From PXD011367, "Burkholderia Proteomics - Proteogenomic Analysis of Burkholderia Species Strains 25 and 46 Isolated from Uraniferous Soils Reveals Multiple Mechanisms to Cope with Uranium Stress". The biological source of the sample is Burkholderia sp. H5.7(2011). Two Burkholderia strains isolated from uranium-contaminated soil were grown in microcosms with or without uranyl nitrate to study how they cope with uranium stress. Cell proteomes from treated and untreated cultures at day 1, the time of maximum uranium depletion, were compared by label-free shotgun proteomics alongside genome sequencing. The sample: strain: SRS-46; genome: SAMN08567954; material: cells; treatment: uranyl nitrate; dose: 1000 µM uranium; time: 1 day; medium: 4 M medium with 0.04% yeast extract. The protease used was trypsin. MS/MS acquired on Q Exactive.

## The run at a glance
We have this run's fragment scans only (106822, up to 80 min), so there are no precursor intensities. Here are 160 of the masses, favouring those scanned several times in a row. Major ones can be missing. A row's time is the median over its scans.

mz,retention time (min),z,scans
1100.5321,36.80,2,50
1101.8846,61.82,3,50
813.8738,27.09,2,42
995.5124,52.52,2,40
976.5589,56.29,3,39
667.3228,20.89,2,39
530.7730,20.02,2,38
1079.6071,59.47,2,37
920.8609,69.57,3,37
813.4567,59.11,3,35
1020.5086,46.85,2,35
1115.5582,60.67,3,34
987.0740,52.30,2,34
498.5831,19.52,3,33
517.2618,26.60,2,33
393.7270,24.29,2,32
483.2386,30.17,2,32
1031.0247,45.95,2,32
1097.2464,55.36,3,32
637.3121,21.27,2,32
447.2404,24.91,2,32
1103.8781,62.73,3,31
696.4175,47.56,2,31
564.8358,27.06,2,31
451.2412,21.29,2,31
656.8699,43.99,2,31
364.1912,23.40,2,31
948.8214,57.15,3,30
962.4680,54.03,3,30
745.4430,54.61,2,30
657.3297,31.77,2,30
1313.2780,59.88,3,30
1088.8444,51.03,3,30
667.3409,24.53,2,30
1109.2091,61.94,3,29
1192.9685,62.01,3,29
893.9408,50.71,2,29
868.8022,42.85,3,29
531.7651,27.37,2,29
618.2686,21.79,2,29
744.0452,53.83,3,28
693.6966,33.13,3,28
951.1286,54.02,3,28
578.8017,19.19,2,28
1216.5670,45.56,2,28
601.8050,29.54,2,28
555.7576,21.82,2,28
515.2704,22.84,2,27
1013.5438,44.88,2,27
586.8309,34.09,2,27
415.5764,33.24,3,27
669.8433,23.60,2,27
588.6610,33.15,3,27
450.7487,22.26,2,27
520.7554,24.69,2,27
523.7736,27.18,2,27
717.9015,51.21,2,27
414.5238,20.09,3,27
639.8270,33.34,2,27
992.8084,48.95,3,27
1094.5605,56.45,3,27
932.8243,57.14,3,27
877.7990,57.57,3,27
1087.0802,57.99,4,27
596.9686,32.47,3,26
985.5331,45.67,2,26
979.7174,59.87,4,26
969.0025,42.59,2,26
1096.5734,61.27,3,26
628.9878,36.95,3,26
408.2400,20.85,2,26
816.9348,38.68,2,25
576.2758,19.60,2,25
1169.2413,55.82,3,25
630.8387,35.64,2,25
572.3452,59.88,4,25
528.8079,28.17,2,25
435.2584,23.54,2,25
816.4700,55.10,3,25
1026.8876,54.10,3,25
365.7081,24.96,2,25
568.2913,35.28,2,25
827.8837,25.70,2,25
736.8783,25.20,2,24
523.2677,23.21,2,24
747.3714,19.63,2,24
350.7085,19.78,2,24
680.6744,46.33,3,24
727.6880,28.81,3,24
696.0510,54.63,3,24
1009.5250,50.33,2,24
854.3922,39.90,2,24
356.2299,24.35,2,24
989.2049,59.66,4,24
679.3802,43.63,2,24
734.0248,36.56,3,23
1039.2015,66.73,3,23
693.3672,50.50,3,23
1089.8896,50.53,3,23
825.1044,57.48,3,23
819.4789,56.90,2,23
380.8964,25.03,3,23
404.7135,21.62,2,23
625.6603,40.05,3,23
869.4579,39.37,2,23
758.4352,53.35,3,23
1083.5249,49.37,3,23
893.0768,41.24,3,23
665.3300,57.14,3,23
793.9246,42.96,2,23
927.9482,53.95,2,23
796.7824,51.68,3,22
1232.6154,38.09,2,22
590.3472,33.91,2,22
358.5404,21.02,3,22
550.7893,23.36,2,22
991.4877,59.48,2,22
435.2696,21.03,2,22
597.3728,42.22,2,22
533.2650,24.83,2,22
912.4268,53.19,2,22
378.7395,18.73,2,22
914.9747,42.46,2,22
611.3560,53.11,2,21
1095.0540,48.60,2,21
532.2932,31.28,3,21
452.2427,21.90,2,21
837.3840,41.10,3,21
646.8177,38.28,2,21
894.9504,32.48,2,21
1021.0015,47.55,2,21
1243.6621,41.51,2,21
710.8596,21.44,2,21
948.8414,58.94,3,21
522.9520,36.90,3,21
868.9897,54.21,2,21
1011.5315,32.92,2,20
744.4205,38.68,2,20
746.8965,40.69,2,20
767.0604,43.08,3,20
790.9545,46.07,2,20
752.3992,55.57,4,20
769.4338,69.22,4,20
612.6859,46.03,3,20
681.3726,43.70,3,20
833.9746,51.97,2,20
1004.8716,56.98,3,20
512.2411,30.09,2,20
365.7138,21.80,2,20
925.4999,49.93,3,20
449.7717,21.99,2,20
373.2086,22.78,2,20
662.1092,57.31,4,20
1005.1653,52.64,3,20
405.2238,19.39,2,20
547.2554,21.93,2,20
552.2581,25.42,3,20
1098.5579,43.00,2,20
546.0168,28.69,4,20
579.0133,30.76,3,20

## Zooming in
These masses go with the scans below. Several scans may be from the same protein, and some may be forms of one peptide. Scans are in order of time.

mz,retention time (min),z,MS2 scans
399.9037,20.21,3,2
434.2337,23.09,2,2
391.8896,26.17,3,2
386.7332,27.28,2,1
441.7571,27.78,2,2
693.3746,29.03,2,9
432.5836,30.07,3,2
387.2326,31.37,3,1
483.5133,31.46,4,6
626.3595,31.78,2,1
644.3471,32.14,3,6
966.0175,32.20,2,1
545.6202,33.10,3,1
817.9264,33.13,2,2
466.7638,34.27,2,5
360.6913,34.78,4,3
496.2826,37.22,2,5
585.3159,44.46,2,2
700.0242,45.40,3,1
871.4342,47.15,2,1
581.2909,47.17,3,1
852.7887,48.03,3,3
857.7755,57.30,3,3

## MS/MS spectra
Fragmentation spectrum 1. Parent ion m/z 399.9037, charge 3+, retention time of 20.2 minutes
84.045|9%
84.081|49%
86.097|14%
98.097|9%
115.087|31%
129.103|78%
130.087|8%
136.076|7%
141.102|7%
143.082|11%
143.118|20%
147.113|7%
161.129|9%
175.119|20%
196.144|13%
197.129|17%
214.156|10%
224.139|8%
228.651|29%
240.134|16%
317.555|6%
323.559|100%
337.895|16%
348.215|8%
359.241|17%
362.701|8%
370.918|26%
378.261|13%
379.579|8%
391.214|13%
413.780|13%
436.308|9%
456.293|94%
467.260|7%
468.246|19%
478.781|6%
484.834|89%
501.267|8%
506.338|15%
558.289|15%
Peak assignments:
175.12  y1
359.24  y3
456.29  y4
228.65  y4²⁺
478.78  y8²⁺
348.22  y6-H2O²⁺
224.14  b2-H2O
467.26  b4-H2O
468.25  b4-NH3
362.70  b6-H2O²⁺
214.16  a2
501.27  internal KDEK
84.05  immonium E-H2O
84.08  immonium K-NH3
86.10  immonium L/I
Proposed peptide: QIKDEKPALR (prob. 0.90)
From: LuxR family transcriptional regulator (WS90_32300, A0A103UN53, Burkholderia cepacia)

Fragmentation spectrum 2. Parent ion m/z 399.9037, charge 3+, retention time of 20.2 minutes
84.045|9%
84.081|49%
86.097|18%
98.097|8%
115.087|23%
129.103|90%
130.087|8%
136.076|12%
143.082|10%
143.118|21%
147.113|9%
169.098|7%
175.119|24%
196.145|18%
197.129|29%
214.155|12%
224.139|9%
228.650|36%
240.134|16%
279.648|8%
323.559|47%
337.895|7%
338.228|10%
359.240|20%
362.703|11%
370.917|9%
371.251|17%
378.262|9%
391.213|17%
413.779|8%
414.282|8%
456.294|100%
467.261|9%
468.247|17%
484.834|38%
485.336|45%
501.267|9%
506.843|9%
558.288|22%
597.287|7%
Same precursor as scan 1 and at about the same time. Recurring here: that scan's y1, y3, y4 and y4²⁺.
Peak assignments:
175.12  y1
359.24  y3
456.29  y4
228.65  y4²⁺
224.14  b2-H2O
467.26  b4-H2O
468.25  b4-NH3
597.29  b5-NH3
362.70  b6-H2O²⁺
214.16  a2
501.27  internal KDEK
84.05  immonium E-H2O
84.08  immonium K-NH3
86.10  immonium L/I
Proposed peptide: QIKDEKPALR (prob. 0.90)
From: LuxR family transcriptional regulator (WS90_32300, A0A103UN53, Burkholderia cepacia)

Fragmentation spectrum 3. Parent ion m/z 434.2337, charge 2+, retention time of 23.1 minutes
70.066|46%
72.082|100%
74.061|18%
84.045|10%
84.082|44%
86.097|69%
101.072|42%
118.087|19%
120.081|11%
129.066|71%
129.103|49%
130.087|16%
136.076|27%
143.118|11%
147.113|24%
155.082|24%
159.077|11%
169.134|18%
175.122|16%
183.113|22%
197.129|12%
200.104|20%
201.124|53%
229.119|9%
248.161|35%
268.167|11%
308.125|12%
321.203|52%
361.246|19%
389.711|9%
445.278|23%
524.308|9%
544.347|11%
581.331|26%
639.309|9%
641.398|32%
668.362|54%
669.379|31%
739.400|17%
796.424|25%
Peak assignments:
147.11  y1
248.16  y2
361.25  y3
524.31  y4
581.33  y5
668.36  y6
739.40  y7
796.42  y8
129.07  b2
200.10  b3
129.10  y1-H2O
130.09  y1-NH3
389.71  y8-H2O²⁺
101.07  a2
159.08  internal AS
308.13  internal SGY
74.06  immonium T
84.08  immonium K-NH3
86.10  immonium L/I
136.08  immonium Y
Proposed peptide: AGASGYLTK (prob. 0.99)
From: LuxR family transcriptional regulator (WS90_32300, A0A103UN53, Burkholderia cepacia)

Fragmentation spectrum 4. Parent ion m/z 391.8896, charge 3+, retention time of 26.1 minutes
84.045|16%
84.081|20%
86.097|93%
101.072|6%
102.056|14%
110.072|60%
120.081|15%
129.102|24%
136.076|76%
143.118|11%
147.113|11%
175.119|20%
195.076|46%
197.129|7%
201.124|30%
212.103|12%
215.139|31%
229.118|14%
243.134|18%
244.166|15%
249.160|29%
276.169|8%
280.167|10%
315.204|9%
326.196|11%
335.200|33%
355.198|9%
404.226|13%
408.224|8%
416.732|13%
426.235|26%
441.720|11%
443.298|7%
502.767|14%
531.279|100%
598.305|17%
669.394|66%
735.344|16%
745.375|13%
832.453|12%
Peak assignments:
147.11  y1
244.17  y2
315.20  y3
443.30  y4
669.39  y6
335.20  y6²⁺
832.45  y7
416.73  y7²⁺
229.12  b2
129.10  y1-H2O
326.20  y6-H2O²⁺
201.12  a2
215.14  internal EL-CO
243.13  internal EL
355.20  internal PEK
426.24  internal PEKA
84.05  immonium E-H2O
84.08  immonium K-NH3
86.10  immonium L/I
102.06  immonium E
136.08  immonium Y
Proposed peptide: VELYPEKAPK (prob. 0.99)
From: Peptidyl-prolyl cis-trans isomerase (WJ35_01710, A0A107IKS6, Burkholderia ubonensis)

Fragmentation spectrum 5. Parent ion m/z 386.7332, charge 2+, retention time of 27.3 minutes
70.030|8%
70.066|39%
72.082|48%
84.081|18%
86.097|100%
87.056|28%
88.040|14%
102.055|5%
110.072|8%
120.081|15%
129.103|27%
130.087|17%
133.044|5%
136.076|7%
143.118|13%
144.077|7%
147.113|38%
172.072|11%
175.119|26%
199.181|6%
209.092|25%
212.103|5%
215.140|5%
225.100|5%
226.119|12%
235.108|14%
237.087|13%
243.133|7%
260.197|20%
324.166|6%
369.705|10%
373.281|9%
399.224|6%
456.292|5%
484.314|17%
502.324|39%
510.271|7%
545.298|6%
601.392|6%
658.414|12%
Peak assignments:
147.11  y1
260.20  y2
373.28  y3
502.32  y4
601.39  y5
658.41  y6
172.07  b2
129.10  y1-H2O
130.09  y1-NH3
484.31  y4-H2O
87.06  a1
144.08  a2
215.14  internal EL-CO
243.13  internal EL
399.22  internal GVEL
72.08  immonium V
84.08  immonium K-NH3
86.10  immonium L/I
102.06  immonium E
Proposed peptide: NGVELIK (prob. 0.99)
From: LuxR family transcriptional regulator (WS90_32300, A0A103UN53, Burkholderia cepacia)

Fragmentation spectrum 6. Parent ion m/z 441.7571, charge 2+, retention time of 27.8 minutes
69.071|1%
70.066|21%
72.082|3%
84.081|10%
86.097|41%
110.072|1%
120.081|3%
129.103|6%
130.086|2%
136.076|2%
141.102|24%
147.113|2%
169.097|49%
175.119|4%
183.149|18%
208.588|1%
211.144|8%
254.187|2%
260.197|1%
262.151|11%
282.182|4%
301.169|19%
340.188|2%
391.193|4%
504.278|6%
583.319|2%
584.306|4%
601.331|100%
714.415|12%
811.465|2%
Peak assignments:
175.12  y1
262.15  y2
391.19  y3
504.28  y4
601.33  y5
301.17  y5²⁺
714.42  y6
811.47  y7
169.10  b2
282.18  b3
583.32  y5-H2O
584.31  y5-NH3
141.10  a2
254.19  a3
183.15  internal PI-CO
211.14  internal PI
340.19  internal PLE
70.07  immonium P
86.10  immonium L/I
Proposed peptide: APIPLESR (prob. 0.99)
From: Peptidyl-prolyl cis-trans isomerase (WJ35_01710, A0A107IKS6, Burkholderia ubonensis)

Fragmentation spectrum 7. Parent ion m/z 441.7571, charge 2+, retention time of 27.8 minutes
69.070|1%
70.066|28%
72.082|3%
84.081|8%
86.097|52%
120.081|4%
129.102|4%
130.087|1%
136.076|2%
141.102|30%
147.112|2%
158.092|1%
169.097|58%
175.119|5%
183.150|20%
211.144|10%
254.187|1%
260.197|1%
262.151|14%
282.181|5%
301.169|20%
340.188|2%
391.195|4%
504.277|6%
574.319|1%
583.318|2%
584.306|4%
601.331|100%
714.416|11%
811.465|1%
Same precursor as scan 6 and at about the same time. The peaks in common include that scan's y1, y2, y3, y4, y5, y5²⁺, y6 and y7.
Peak assignments:
175.12  y1
262.15  y2
391.20  y3
504.28  y4
601.33  y5
301.17  y5²⁺
714.42  y6
811.47  y7
169.10  b2
282.18  b3
158.09  y1-NH3
583.32  y5-H2O
584.31  y5-NH3
141.10  a2
254.19  a3
183.15  internal PI-CO
211.14  internal PI
340.19  internal PLE
70.07  immonium P
86.10  immonium L/I
Proposed peptide: APIPLESR (prob. 0.99)
From: Peptidyl-prolyl cis-trans isomerase (WJ35_01710, A0A107IKS6, Burkholderia ubonensis)

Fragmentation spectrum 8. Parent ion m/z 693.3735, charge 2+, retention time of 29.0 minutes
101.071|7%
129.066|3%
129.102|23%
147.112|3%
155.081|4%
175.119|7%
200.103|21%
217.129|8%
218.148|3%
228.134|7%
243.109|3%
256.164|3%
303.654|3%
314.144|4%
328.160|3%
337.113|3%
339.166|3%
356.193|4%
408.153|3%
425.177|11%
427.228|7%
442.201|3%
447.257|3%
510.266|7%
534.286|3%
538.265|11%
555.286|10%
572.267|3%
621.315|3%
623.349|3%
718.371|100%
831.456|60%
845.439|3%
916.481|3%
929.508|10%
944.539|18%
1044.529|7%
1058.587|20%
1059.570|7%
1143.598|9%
Peak assignments:
147.11  y1
718.37  y6
831.46  y7
427.23  b4
555.29  b5
129.10  y1-H2O
538.27  b5-NH3
101.07  a1
200.10  internal QA
Proposed peptide: QQLGQLQAEKDK (prob. 0.90)
From: Putative tyrosine-protein kinase EpsB (WL73_22435, A0A107EA98, Burkholderia ubonensis)

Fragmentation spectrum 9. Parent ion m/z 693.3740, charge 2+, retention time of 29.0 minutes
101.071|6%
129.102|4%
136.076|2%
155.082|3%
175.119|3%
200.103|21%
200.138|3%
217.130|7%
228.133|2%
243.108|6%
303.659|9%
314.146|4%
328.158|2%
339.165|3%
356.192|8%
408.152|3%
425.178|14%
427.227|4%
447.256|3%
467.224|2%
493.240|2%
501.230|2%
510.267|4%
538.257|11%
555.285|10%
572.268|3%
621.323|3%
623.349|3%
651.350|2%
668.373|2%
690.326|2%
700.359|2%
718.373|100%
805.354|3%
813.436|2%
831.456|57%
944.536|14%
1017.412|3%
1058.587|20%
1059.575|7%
Same precursor as scan 8 and at about the same time. The peaks in common include that scan's b4, b5, y6 and y7.
Peak assignments:
718.37  y6
831.46  y7
427.23  b4
555.29  b5
668.37  b6
129.10  y1-H2O
700.36  y6-H2O
813.44  y7-H2O
538.26  b5-NH3
651.35  b6-NH3
101.07  a1
200.10  internal QA
Proposed peptide: QQLGQLQAEKDK (prob. 0.85)
From: Putative tyrosine-protein kinase EpsB (WL73_22435, A0A107EA98, Burkholderia ubonensis)

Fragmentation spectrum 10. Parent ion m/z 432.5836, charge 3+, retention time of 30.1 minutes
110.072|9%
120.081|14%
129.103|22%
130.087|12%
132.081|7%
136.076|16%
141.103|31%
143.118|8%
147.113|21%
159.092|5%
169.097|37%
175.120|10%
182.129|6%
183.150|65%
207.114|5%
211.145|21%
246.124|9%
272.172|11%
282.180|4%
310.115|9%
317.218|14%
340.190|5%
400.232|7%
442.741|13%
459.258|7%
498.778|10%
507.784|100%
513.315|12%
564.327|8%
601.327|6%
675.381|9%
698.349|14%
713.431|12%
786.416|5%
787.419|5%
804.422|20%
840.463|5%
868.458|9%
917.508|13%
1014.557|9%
Compared with scan 6, this peptide measures about 413.23 Da heavier. Recurring here: scan 6's b2 and b3. Moved by the same mass, divided by the ion's charge: that scan's y2 to 675.38 (y6 here), y3 to 804.42 (y7 here), y4 to 917.51 (y8 here), y5 to 1014.56 (y9 here), y5²⁺ to 507.78 (y9²⁺ here).
Peak assignments:
147.11  y1
317.22  y3
675.38  y6
804.42  y7
917.51  y8
459.26  y8²⁺
1014.56  y9
507.78  y9²⁺
564.33  y10²⁺
169.10  b2
282.18  b3
129.10  y1-H2O
130.09  y1-NH3
786.42  y7-H2O
498.78  y9-H2O²⁺
141.10  a2
183.15  internal PI-CO
211.15  internal PI
340.19  internal PLE
698.35  internal PLESRN(deam)
787.42  y7-H2O iso1
Proposed peptide: APIPLESRN(deam)GLK (prob. 0.98)
From: Peptidyl-prolyl cis-trans isomerase (WJ35_01710, A0A107IKS6, Burkholderia ubonensis)

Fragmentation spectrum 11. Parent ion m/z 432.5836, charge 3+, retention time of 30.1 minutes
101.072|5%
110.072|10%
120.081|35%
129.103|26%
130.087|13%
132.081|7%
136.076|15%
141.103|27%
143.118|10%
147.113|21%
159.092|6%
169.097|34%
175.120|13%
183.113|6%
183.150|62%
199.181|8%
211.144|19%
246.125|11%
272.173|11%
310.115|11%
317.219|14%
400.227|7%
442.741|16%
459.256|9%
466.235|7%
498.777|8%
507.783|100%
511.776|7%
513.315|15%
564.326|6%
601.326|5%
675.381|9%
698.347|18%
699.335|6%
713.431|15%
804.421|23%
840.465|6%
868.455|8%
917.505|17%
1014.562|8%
Same precursor as scan 10 and at about the same time. Recurring here: that scan's y3, y6, y7, y8, y8²⁺, y9, y9²⁺ and y10²⁺.
Peak assignments:
147.11  y1
317.22  y3
675.38  y6
804.42  y7
917.51  y8
459.26  y8²⁺
1014.56  y9
507.78  y9²⁺
564.33  y10²⁺
169.10  b2
129.10  y1-H2O
130.09  y1-NH3
498.78  y9-H2O²⁺
141.10  a2
183.15  internal PI-CO
211.14  internal PI
698.35  internal PLESRN(deam)
Proposed peptide: APIPLESRN(deam)GLK (prob. 0.98)
From: Peptidyl-prolyl cis-trans isomerase (WJ35_01710, A0A107IKS6, Burkholderia ubonensis)

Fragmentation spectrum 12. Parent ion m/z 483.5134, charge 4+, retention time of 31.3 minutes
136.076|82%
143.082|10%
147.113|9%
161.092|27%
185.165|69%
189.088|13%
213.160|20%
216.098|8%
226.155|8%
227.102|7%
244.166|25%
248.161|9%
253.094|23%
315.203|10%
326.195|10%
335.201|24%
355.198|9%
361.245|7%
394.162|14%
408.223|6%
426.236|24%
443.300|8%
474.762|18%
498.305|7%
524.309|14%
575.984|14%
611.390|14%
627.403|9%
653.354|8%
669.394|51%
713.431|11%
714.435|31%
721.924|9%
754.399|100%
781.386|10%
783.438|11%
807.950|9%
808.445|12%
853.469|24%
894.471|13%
Relative to scan 4, the neutral mass is about 757.38 Da heavier. The peaks in common include scan 4's y1, y2, y3, y4, y6 and y6²⁺.
Peak assignments:
147.11  y1
244.17  y2
315.20  y3
443.30  y4
669.39  y6
335.20  y6²⁺
721.92  y12²⁺
807.95  y14²⁺
189.09  b2
226.16  y2-H2O
326.20  y6-H2O²⁺
408.22  y7-NH3²⁺
161.09  a2
355.20  internal PEK
426.24  internal PEKA
498.31  internal IRVE
136.08  immonium Y
808.45  y14²⁺ iso1
Proposed peptide: TSQGDIRVELYPEKAPK (prob. 0.99)
From: Peptidyl-prolyl cis-trans isomerase (WJ35_01710, A0A107IKS6, Burkholderia ubonensis)
Likely interfering peptide: IVTEYLTK [z=2] - b2 213.16, y2 248.16, y3 361.25, y4 524.31, y5 653.35, y6 754.40, y7 853.47

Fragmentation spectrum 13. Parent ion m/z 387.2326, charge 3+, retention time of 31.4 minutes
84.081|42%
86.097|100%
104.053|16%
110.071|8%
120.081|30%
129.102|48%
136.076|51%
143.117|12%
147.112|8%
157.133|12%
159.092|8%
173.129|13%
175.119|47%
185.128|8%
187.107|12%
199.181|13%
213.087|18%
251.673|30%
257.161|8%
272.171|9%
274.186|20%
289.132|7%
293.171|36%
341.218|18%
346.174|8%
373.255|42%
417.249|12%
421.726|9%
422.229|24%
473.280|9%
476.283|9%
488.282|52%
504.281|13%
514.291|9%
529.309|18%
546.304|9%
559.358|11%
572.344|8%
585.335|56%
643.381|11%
Peak assignments:
175.12  y1
274.19  y2
373.26  y3
488.28  y4
585.34  y5
293.17  y5²⁺
257.16  y2-NH3
157.13  internal AL-CO
185.13  internal AL
213.09  internal PD
476.28  internal KALY
84.08  immonium K-NH3
86.10  immonium L/I
136.08  immonium Y
Proposed peptide: VKALYPDVVR (prob. 0.98)
From: Diguanylate cyclase (WM16_10040, A0A108CP08, Burkholderia ubonensis)

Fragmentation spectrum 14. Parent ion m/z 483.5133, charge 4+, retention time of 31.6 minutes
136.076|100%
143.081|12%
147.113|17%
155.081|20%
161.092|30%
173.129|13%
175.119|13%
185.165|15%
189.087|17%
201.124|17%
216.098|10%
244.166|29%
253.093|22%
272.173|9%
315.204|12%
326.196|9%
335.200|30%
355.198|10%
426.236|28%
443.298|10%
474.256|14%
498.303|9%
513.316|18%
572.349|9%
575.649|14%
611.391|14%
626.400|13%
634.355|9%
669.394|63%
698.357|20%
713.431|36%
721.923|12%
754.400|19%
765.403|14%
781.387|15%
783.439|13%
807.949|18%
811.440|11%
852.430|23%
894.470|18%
Same precursor as scan 12 and at about the same time. Shared peaks include scan 12's y1, y2, y3, y4, y6, y6²⁺, y12²⁺ and y14²⁺.
Peak assignments:
147.11  y1
244.17  y2
315.20  y3
443.30  y4
669.39  y6
335.20  y6²⁺
721.92  y12²⁺
807.95  y14²⁺
189.09  b2
326.20  y6-H2O²⁺
161.09  a2
216.10  internal SQ
355.20  internal PEK
426.24  internal PEKA
498.30  internal IRVE
136.08  immonium Y
Proposed peptide: TSQGDIRVELYPEKAPK (prob. 0.99)
From: Peptidyl-prolyl cis-trans isomerase (WJ35_01710, A0A107IKS6, Burkholderia ubonensis)

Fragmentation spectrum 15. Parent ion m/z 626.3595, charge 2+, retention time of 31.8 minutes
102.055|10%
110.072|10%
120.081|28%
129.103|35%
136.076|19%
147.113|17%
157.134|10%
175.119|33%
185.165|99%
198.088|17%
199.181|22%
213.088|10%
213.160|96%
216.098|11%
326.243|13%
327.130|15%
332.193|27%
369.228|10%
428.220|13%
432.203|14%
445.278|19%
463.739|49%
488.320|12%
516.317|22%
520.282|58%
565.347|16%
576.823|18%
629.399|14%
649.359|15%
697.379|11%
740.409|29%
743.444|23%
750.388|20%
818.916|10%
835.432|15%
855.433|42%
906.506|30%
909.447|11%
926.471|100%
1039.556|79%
Peak assignments:
175.12  y1
488.32  y4
740.41  y6
855.43  y7
428.22  y7²⁺
926.47  y8
463.74  y8²⁺
1039.56  y9
520.28  y9²⁺
576.82  y10²⁺
213.16  b2
326.24  b3
909.45  y8-NH3
185.17  a2
110.07  immonium H
Proposed peptide: VLIADDHTLVR (prob. 0.99)
From: LuxR family transcriptional regulator (WS90_32300, A0A103UN53, Burkholderia cepacia)

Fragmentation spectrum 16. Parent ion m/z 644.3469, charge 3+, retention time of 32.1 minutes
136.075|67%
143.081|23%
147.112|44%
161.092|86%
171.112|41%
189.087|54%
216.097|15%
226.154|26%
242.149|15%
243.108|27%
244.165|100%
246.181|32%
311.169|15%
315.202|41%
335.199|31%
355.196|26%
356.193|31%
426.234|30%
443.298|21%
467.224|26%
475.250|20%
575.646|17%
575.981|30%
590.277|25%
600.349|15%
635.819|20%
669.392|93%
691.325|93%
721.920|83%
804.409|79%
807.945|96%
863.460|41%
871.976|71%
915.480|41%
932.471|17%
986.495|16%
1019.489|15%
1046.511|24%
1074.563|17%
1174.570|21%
Same neutral mass as scan 14, at another charge. Shared peaks include that scan's y1, y2, y3, y4, y6, y6²⁺, y12²⁺ and y14²⁺.
Peak assignments:
147.11  y1
244.17  y2
315.20  y3
443.30  y4
669.39  y6
335.20  y6²⁺
721.92  y12²⁺
807.95  y14²⁺
871.98  y15²⁺
915.48  y16²⁺
189.09  b2
986.50  b9
226.15  y2-H2O
863.46  y15-NH3²⁺
161.09  a2
216.10  internal SQ
355.20  internal PEK
426.23  internal PEKA
136.08  immonium Y
Proposed peptide: TSQGDIRVELYPEKAPK (prob. 0.99)
From: Peptidyl-prolyl cis-trans isomerase (WJ35_01710, A0A107IKS6, Burkholderia ubonensis)

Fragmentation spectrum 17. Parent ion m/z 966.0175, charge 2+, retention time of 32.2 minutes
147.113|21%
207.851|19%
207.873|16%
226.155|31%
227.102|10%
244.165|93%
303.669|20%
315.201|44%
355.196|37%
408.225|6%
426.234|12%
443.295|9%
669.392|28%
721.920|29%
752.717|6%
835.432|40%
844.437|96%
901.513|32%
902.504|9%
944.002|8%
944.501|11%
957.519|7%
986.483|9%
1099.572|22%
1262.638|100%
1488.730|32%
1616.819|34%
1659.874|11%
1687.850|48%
Same neutral mass as scan 16, in a different charge state and at about the same time. Shared peaks include that scan's b9, y1, y2, y3, y4, y6 and y12²⁺.
Peak assignments:
147.11  y1
244.17  y2
315.20  y3
443.30  y4
669.39  y6
721.92  y12²⁺
986.48  b9
1099.57  b10
1262.64  b11
1488.73  b13
1616.82  b14
1687.85  b15
844.44  b15²⁺
226.16  y2-H2O
835.43  b15-H2O²⁺
1659.87  a15
227.10  internal PE
355.20  internal PEK
426.23  internal PEKA
Proposed peptide: TSQGDIRVELYPEKAPK (prob. 0.99)
From: Peptidyl-prolyl cis-trans isomerase (WJ35_01710, A0A107IKS6, Burkholderia ubonensis)

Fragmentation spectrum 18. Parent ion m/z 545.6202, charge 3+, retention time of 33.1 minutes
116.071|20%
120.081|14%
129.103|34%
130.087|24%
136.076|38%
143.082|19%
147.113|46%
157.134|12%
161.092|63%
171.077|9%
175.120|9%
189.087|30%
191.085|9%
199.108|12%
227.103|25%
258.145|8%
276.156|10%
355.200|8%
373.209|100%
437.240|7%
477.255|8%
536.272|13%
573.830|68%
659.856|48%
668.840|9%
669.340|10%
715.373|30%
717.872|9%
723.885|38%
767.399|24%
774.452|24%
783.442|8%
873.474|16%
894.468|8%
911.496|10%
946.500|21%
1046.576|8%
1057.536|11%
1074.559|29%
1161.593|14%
Relative to scan 16, the neutral mass is about 296.18 Da lighter. Shared peaks include scan 16's b2 and y1. Moved by the same mass, divided by the ion's charge: that scan's y6 to 373.21 (y3 here), y12²⁺ to 573.83 (y9²⁺ here), y14²⁺ to 659.86 (y11²⁺ here), y15²⁺ to 723.89 (y12²⁺ here), y16²⁺ to 767.40 (y13²⁺ here).
Peak assignments:
147.11  y1
276.16  y2
373.21  y3
536.27  y4
573.83  y9²⁺
659.86  y11²⁺
723.89  y12²⁺
767.40  y13²⁺
189.09  b2
129.10  y1-H2O
130.09  y1-NH3
258.15  y2-H2O
355.20  y3-H2O
715.37  y12-NH3²⁺
171.08  b2-H2O
161.09  a2
199.11  internal PE-CO
227.10  internal PE
136.08  immonium Y
Proposed peptide: TSQGDIRVELYPEK (prob. 0.99)
From: Peptidyl-prolyl cis-trans isomerase (WJ35_01710, A0A107IKS6, Burkholderia ubonensis)

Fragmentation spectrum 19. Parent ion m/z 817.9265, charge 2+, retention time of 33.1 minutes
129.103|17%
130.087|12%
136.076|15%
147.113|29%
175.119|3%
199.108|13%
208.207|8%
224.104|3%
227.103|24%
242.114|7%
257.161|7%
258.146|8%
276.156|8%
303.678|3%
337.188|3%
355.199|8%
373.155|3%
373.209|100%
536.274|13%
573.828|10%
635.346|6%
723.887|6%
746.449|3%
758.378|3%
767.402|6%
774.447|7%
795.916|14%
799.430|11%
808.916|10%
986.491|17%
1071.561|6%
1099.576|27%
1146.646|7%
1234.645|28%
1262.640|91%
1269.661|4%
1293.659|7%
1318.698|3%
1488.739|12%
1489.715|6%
Same neutral mass as scan 18, at another charge and at about the same time. Recurring here: that scan's y1, y2, y3, y4, y9²⁺, y12²⁺ and y13²⁺.
Peak assignments:
147.11  y1
276.16  y2
373.21  y3
536.27  y4
1146.65  y9
573.83  y9²⁺
1318.70  y11
723.89  y12²⁺
767.40  y13²⁺
758.38  b7
986.49  b9
1099.58  b10
1262.64  b11
1488.74  b13
129.10  y1-H2O
130.09  y1-NH3
258.15  y2-H2O
355.20  y3-H2O
1234.65  a11
808.92  parent-H2O²⁺
199.11  internal PE-CO
227.10  internal PE
136.08  immonium Y
Proposed peptide: TSQGDIRVELYPEK (prob. 0.99)
From: Peptidyl-prolyl cis-trans isomerase (WJ35_01710, A0A107IKS6, Burkholderia ubonensis)

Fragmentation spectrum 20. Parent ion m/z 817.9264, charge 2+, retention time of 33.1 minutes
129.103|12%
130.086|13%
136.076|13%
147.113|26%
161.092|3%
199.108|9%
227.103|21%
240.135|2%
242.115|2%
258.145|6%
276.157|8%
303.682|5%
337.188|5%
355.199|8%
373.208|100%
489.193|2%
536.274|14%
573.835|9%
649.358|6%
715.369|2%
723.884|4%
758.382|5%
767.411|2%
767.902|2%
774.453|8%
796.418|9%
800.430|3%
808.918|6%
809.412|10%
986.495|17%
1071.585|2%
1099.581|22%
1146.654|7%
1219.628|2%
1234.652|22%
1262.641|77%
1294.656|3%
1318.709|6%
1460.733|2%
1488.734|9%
The same precursor as scan 19 and at about the same time. The peaks in common include that scan's y2, y3, y4, y9, y9²⁺, y11, y12²⁺ and y13²⁺.
Peak assignments:
147.11  y1
276.16  y2
373.21  y3
536.27  y4
649.36  y5
1146.65  y9
573.84  y9²⁺
1318.71  y11
723.88  y12²⁺
767.41  y13²⁺
489.19  b5
758.38  b7
986.50  b9
1099.58  b10
1262.64  b11
1488.73  b13
129.10  y1-H2O
130.09  y1-NH3
258.15  y2-H2O
355.20  y3-H2O
715.37  y12-NH3²⁺
161.09  a2
1071.59  a10
1234.65  a11
808.92  parent-H2O²⁺
809.41  parent-NH3²⁺
199.11  internal PE-CO
227.10  internal PE
136.08  immonium Y
Proposed peptide: TSQGDIRVELYPEK (prob. 0.99)
From: Peptidyl-prolyl cis-trans isomerase (WJ35_01710, A0A107IKS6, Burkholderia ubonensis)

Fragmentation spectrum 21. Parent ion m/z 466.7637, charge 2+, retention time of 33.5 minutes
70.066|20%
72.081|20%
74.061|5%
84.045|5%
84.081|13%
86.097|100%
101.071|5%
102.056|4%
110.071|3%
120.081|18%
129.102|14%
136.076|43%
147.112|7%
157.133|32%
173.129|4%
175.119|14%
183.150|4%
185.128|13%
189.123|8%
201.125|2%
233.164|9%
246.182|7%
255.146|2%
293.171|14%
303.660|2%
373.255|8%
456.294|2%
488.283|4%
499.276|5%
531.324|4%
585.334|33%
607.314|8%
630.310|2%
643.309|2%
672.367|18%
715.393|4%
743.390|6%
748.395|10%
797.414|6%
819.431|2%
Compared with scan 13, the neutral mass is about 227.16 Da lighter. The peaks in common include scan 13's y1, y3, y4, y5 and y5²⁺.
Peak assignments:
175.12  y1
373.26  y3
488.28  y4
585.33  y5
293.17  y5²⁺
748.40  y6
185.13  b2
157.13  a2
70.07  immonium P
72.08  immonium V
86.10  immonium L/I
136.08  immonium Y
Proposed peptide: ALYPDVVR (prob. 0.99)
From: Diguanylate cyclase (WM16_10040, A0A108CP08, Burkholderia ubonensis)

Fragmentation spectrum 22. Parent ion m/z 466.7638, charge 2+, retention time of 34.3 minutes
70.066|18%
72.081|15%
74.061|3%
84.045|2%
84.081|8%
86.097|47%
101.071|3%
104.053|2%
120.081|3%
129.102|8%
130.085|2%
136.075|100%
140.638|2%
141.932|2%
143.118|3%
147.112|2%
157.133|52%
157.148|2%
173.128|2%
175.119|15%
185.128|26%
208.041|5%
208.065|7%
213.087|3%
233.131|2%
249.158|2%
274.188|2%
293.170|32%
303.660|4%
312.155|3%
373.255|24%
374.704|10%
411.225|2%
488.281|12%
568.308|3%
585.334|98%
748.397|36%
Same precursor as scan 21. Recurring here: that scan's b2, y1, y3, y4, y5, y5²⁺ and y6.
Peak assignments:
175.12  y1
274.19  y2
373.26  y3
488.28  y4
585.33  y5
293.17  y5²⁺
748.40  y6
374.70  y6²⁺
185.13  b2
568.31  y5-NH3
157.13  a2
213.09  internal PD
312.16  internal PDV
411.23  internal PDVV
70.07  immonium P
72.08  immonium V
86.10  immonium L/I
136.08  immonium Y
Proposed peptide: ALYPDVVR (prob. 0.99)
From: Diguanylate cyclase (WM16_10040, A0A108CP08, Burkholderia ubonensis)

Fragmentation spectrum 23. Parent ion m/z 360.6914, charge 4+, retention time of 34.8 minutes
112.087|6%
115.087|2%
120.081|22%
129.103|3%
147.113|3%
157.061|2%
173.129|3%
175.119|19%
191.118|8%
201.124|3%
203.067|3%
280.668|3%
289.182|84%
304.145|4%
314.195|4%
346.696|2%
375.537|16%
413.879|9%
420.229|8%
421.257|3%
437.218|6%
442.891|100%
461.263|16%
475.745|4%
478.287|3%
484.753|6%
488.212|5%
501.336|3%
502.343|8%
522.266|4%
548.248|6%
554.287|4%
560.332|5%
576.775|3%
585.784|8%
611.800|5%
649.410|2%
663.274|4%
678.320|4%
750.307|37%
Peak assignments:
175.12  y1
478.29  y3
289.18  y4²⁺
346.70  y5²⁺
420.23  y6²⁺
484.75  y7²⁺
375.54  y8³⁺
413.88  y9³⁺
442.89  y10³⁺
201.12  b2
314.20  y2-NH3
461.26  y3-NH3
560.33  y4-NH3
280.67  y4-NH3²⁺
475.75  y7-H2O²⁺
554.29  y8-NH3²⁺
611.80  y9-NH3²⁺
173.13  a2
203.07  internal SD
488.21  internal SDRE
548.25  internal DREF
112.09  immonium R-NH3
120.08  immonium F
Proposed peptide: LSDREFDVFRR (prob. 0.99)
From: LuxR family transcriptional regulator (WS90_32300, A0A103UN53, Burkholderia cepacia)

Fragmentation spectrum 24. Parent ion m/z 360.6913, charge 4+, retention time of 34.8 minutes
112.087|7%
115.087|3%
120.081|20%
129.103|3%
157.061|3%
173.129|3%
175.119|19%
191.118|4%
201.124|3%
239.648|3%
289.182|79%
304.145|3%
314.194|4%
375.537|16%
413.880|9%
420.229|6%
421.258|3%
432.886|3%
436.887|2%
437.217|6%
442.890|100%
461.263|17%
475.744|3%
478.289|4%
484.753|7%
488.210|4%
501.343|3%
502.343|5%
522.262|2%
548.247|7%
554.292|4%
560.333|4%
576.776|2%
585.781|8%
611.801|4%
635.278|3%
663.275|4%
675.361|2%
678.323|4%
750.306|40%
Same precursor as scan 23 and at about the same time. Recurring here: scan 23's y1, y3, y4²⁺, y6²⁺, y7²⁺, y8³⁺, y9³⁺ and y10³⁺.
Peak assignments:
175.12  y1
478.29  y3
239.65  y3²⁺
289.18  y4²⁺
420.23  y6²⁺
484.75  y7²⁺
375.54  y8³⁺
413.88  y9³⁺
442.89  y10³⁺
201.12  b2
314.19  y2-NH3
461.26  y3-NH3
560.33  y4-NH3
675.36  y5-NH3
475.74  y7-H2O²⁺
554.29  y8-NH3²⁺
611.80  y9-NH3²⁺
173.13  a2
488.21  internal SDRE
548.25  internal DREF
112.09  immonium R-NH3
120.08  immonium F
Proposed peptide: LSDREFDVFRR (prob. 0.99)
From: LuxR family transcriptional regulator (WS90_32300, A0A103UN53, Burkholderia cepacia)

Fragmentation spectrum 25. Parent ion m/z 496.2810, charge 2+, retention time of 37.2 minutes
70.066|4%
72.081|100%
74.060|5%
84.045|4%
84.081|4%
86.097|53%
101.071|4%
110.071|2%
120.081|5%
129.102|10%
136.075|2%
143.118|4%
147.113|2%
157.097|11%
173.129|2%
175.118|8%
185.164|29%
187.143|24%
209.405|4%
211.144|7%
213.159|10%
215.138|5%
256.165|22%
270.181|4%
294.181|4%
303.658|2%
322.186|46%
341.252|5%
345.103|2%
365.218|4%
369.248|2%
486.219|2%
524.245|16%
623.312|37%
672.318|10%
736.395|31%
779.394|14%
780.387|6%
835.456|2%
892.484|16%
Peak assignments:
175.12  y1
322.19  y2
524.25  y4
623.31  y5
736.40  y6
835.46  y7
892.48  y8
157.10  b2
256.17  b3
369.25  b4
129.10  a2
341.25  a4
185.16  internal VI-CO
213.16  internal VI
270.18  internal GVI
72.08  immonium V
86.10  immonium L/I
120.08  immonium F
Proposed peptide: VGVIVSDFR (prob. 0.99)
From: Diguanylate cyclase (WM16_10040, A0A108CP08, Burkholderia ubonensis)

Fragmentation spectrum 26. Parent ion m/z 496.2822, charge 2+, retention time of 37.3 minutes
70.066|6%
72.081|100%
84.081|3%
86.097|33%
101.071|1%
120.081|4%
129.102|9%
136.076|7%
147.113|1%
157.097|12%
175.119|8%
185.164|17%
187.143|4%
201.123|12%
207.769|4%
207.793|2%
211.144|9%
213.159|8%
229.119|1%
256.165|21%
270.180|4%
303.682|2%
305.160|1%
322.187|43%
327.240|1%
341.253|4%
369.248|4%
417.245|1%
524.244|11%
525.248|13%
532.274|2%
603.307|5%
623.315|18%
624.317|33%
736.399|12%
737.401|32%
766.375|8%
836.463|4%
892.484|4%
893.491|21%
Same precursor as scan 25 and at about the same time. Recurring here: that scan's b3, b4, y1, y2, y4, y5, y6 and y8.
Peak assignments:
175.12  y1
322.19  y2
524.24  y4
623.32  y5
736.40  y6
892.48  y8
157.10  b2
256.17  b3
369.25  b4
305.16  y2-NH3
129.10  a2
341.25  a4
185.16  internal VI-CO
213.16  internal VI
270.18  internal GVI
72.08  immonium V
86.10  immonium L/I
120.08  immonium F
Proposed peptide: VGVIVSDFR (prob. 0.99)
From: Diguanylate cyclase (WM16_10040, A0A108CP08, Burkholderia ubonensis)

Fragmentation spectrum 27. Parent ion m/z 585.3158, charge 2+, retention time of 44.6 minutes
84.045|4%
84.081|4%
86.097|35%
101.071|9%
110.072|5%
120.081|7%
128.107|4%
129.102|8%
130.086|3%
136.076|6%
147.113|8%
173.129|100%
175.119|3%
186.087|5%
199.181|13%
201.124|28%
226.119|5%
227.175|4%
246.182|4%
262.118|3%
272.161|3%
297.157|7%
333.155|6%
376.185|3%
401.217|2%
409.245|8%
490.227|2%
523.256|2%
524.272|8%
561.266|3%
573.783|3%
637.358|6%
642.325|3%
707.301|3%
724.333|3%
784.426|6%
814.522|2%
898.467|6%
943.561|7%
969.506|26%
Peak assignments:
147.11  y1
246.18  y2
409.25  y3
524.27  y4
637.36  y5
784.43  y6
898.47  y7
969.51  y8
201.12  b2
272.16  b3
129.10  y1-H2O
130.09  y1-NH3
173.13  a2
186.09  internal AN
262.12  internal NF
333.16  internal ANF
376.19  internal FLD
490.23  internal NFLD
84.08  immonium K-NH3
86.10  immonium L/I
120.08  immonium F
136.08  immonium Y
Proposed peptide: TVANFLDYVK (prob. 0.99)
From: Peptidyl-prolyl cis-trans isomerase (WJ35_01710, A0A107IKS6, Burkholderia ubonensis)

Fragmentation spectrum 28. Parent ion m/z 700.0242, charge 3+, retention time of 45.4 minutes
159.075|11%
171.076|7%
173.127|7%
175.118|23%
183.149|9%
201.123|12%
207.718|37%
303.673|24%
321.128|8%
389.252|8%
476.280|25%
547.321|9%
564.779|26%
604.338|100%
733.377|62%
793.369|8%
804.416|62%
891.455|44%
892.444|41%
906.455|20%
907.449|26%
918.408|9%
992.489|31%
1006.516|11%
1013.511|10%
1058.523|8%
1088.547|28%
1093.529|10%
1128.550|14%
Peak assignments:
175.12  y1
389.25  y3
476.28  y4
547.32  y5
604.34  y6
733.38  y7
804.42  y8
891.46  y9
992.49  y10
1093.53  y11
906.46  b8
1088.55  b10-H2O
201.12  a2
159.08  internal SA
Proposed peptide: IDKSFLSDVTTSAEGASLTR (prob. 0.99)
From: Diguanylate cyclase (WM16_10040, A0A108CP08, Burkholderia ubonensis)

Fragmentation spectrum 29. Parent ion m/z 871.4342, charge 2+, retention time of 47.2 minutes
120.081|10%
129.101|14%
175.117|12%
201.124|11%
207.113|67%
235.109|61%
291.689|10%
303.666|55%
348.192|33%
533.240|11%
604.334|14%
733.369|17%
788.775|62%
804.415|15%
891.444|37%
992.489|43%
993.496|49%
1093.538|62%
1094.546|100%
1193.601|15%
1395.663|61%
Against scan 28, this peptide measures about 356.20 Da lighter. Recurring here: that scan's y1, y6, y7, y8, y9, y10 and y11.
Peak assignments:
175.12  y1
604.33  y6
733.37  y7
804.42  y8
891.44  y9
992.49  y10
1093.54  y11
235.11  b2
348.19  b3
207.11  a2
201.12  internal LS
120.08  immonium F
993.50  y10 iso1
Proposed peptide: SFLSDVTTSAEGASLTR (prob. 0.99)
From: Diguanylate cyclase (WM16_10040, A0A108CP08, Burkholderia ubonensis)

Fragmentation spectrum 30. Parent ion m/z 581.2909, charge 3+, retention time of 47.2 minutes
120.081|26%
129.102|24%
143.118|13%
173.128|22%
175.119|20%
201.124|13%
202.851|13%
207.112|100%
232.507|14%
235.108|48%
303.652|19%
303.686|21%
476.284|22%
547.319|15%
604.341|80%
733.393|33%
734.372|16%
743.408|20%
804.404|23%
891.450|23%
Same neutral mass as scan 29, at another charge and at about the same time. Recurring here: that scan's b2, y1, y6 and y9.
Peak assignments:
175.12  y1
476.28  y4
547.32  y5
604.34  y6
891.45  y9
235.11  b2
207.11  a2
173.13  internal LS-CO
201.12  internal LS
120.08  immonium F
Proposed peptide: SFLSDVTTSAEGASLTR (prob. 0.90)
From: Diguanylate cyclase (WM16_10040, A0A108CP08, Burkholderia ubonensis)

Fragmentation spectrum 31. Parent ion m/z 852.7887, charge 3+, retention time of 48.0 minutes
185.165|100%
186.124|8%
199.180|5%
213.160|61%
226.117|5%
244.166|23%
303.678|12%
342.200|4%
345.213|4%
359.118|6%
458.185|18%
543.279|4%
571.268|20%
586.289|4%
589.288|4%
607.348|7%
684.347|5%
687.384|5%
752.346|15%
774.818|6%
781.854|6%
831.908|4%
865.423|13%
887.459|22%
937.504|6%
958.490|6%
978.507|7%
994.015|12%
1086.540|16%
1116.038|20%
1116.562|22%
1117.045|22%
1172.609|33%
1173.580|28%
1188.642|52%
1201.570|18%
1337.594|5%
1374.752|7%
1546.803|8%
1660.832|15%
Peak assignments:
244.17  y2
345.21  y3
589.29  y5
752.35  y6
865.42  y7
978.51  y8
1188.64  y10
687.38  y12²⁺
1660.83  y15
887.46  y16²⁺
994.02  y18²⁺
1116.04  y20²⁺
1172.61  y21²⁺
213.16  b2
684.35  b6
571.27  y5-H2O
185.17  a2
186.12  internal GK
342.20  internal IID
359.12  internal DEN
458.19  internal DENV
Proposed peptide: VIIDENVIDGDGKPLLIYEDTPK (prob. 0.99)
From: ATP-dependent Clp protease ATP-binding subunit ClpX (clpX, A0A105J894, Burkholderia ubonensis)

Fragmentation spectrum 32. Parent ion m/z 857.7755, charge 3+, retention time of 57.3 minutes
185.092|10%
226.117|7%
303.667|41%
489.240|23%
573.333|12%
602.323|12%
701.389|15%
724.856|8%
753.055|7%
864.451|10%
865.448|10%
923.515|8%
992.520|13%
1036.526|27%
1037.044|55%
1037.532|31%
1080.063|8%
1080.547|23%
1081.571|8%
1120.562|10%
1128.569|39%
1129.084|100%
Peak assignments:
489.24  y4
602.32  y5
701.39  y6
864.45  y7
992.52  y8
724.86  y12²⁺
1036.53  y17²⁺
1080.06  y18²⁺
1128.57  y19²⁺
865.45  y7 iso1
Proposed peptide: SDLPSPQEIRDILDQYVIGQER (prob. 0.90)
From: ATP-dependent Clp protease ATP-binding subunit ClpX (clpX, A0A105J894, Burkholderia ubonensis)

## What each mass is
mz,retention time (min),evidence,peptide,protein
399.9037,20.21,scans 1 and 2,QIKDEKPALR,LuxR family transcriptional regulator (A0A103UN53)
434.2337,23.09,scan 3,AGASGYLTK,LuxR family transcriptional regulator (A0A103UN53)
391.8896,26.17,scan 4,VELYPEKAPK,Peptidyl-prolyl cis-trans isomerase (A0A107IKS6)
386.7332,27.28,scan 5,NGVELIK,LuxR family transcriptional regulator (A0A103UN53)
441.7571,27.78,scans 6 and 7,APIPLESR,Peptidyl-prolyl cis-trans isomerase (A0A107IKS6)
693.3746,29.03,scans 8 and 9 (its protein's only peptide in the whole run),QQLGQLQAEKDK,Putative tyrosine-protein kinase EpsB (A0A107EA98) (rests on one peptide)
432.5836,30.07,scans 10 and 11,APIPLESRN(deam)GLK,Peptidyl-prolyl cis-trans isomerase (A0A107IKS6)
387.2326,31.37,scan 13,VKALYPDVVR,Diguanylate cyclase (A0A108CP08)
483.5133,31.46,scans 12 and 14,TSQGDIRVELYPEKAPK,Peptidyl-prolyl cis-trans isomerase (A0A107IKS6)
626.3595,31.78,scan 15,VLIADDHTLVR,LuxR family transcriptional regulator (A0A103UN53)
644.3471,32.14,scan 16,TSQGDIRVELYPEKAPK,Peptidyl-prolyl cis-trans isomerase (A0A107IKS6)
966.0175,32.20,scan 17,TSQGDIRVELYPEKAPK,Peptidyl-prolyl cis-trans isomerase (A0A107IKS6)
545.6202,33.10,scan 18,TSQGDIRVELYPEK,Peptidyl-prolyl cis-trans isomerase (A0A107IKS6)
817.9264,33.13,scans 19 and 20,TSQGDIRVELYPEK,Peptidyl-prolyl cis-trans isomerase (A0A107IKS6)
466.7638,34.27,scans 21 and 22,ALYPDVVR,Diguanylate cyclase (A0A108CP08)
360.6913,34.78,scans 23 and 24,LSDREFDVFRR,LuxR family transcriptional regulator (A0A103UN53)
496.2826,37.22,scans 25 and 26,VGVIVSDFR,Diguanylate cyclase (A0A108CP08)
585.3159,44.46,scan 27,TVANFLDYVK,Peptidyl-prolyl cis-trans isomerase (A0A107IKS6)
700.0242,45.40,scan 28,IDKSFLSDVTTSAEGASLTR,Diguanylate cyclase (A0A108CP08)
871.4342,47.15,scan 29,SFLSDVTTSAEGASLTR,Diguanylate cyclase (A0A108CP08)
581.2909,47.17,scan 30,SFLSDVTTSAEGASLTR,Diguanylate cyclase (A0A108CP08)
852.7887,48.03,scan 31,VIIDENVIDGDGKPLLIYEDTPK,clpX
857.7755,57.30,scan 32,SDLPSPQEIRDILDQYVIGQER,clpX

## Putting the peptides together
- Scans 1, 2, 3, 5, 15, 23 and 24: 5 peptides of LuxR family transcriptional regulator (WS90_32300, A0A103UN53, Burkholderia cepacia). These scans cover residues 4-14, 61-77, 96-104 and 149-159 of its 215 residues.
- Scans 4, 6, 7, 10, 11, 12, 14, 16, 17, 18, 19, 20 and 27: 6 peptides of Peptidyl-prolyl cis-trans isomerase (WJ35_01710, A0A107IKS6, Burkholderia ubonensis). These scans cover residues 34-60 and 94-105 of its 191 residues.
- Scans 13, 21, 22, 25, 26, 28, 29 and 30: 5 peptides of Diguanylate cyclase (WM16_10040, A0A108CP08, Burkholderia ubonensis). These scans cover residues 616-635, 750-758 and 771-780 of its 859 residues.
- Scans 31 and 32: 2 peptides of ATP-dependent Clp protease ATP-binding subunit ClpX (clpX, A0A105J894, Burkholderia ubonensis). These scans cover residues 64-85 and 396-418 of its 423 residues.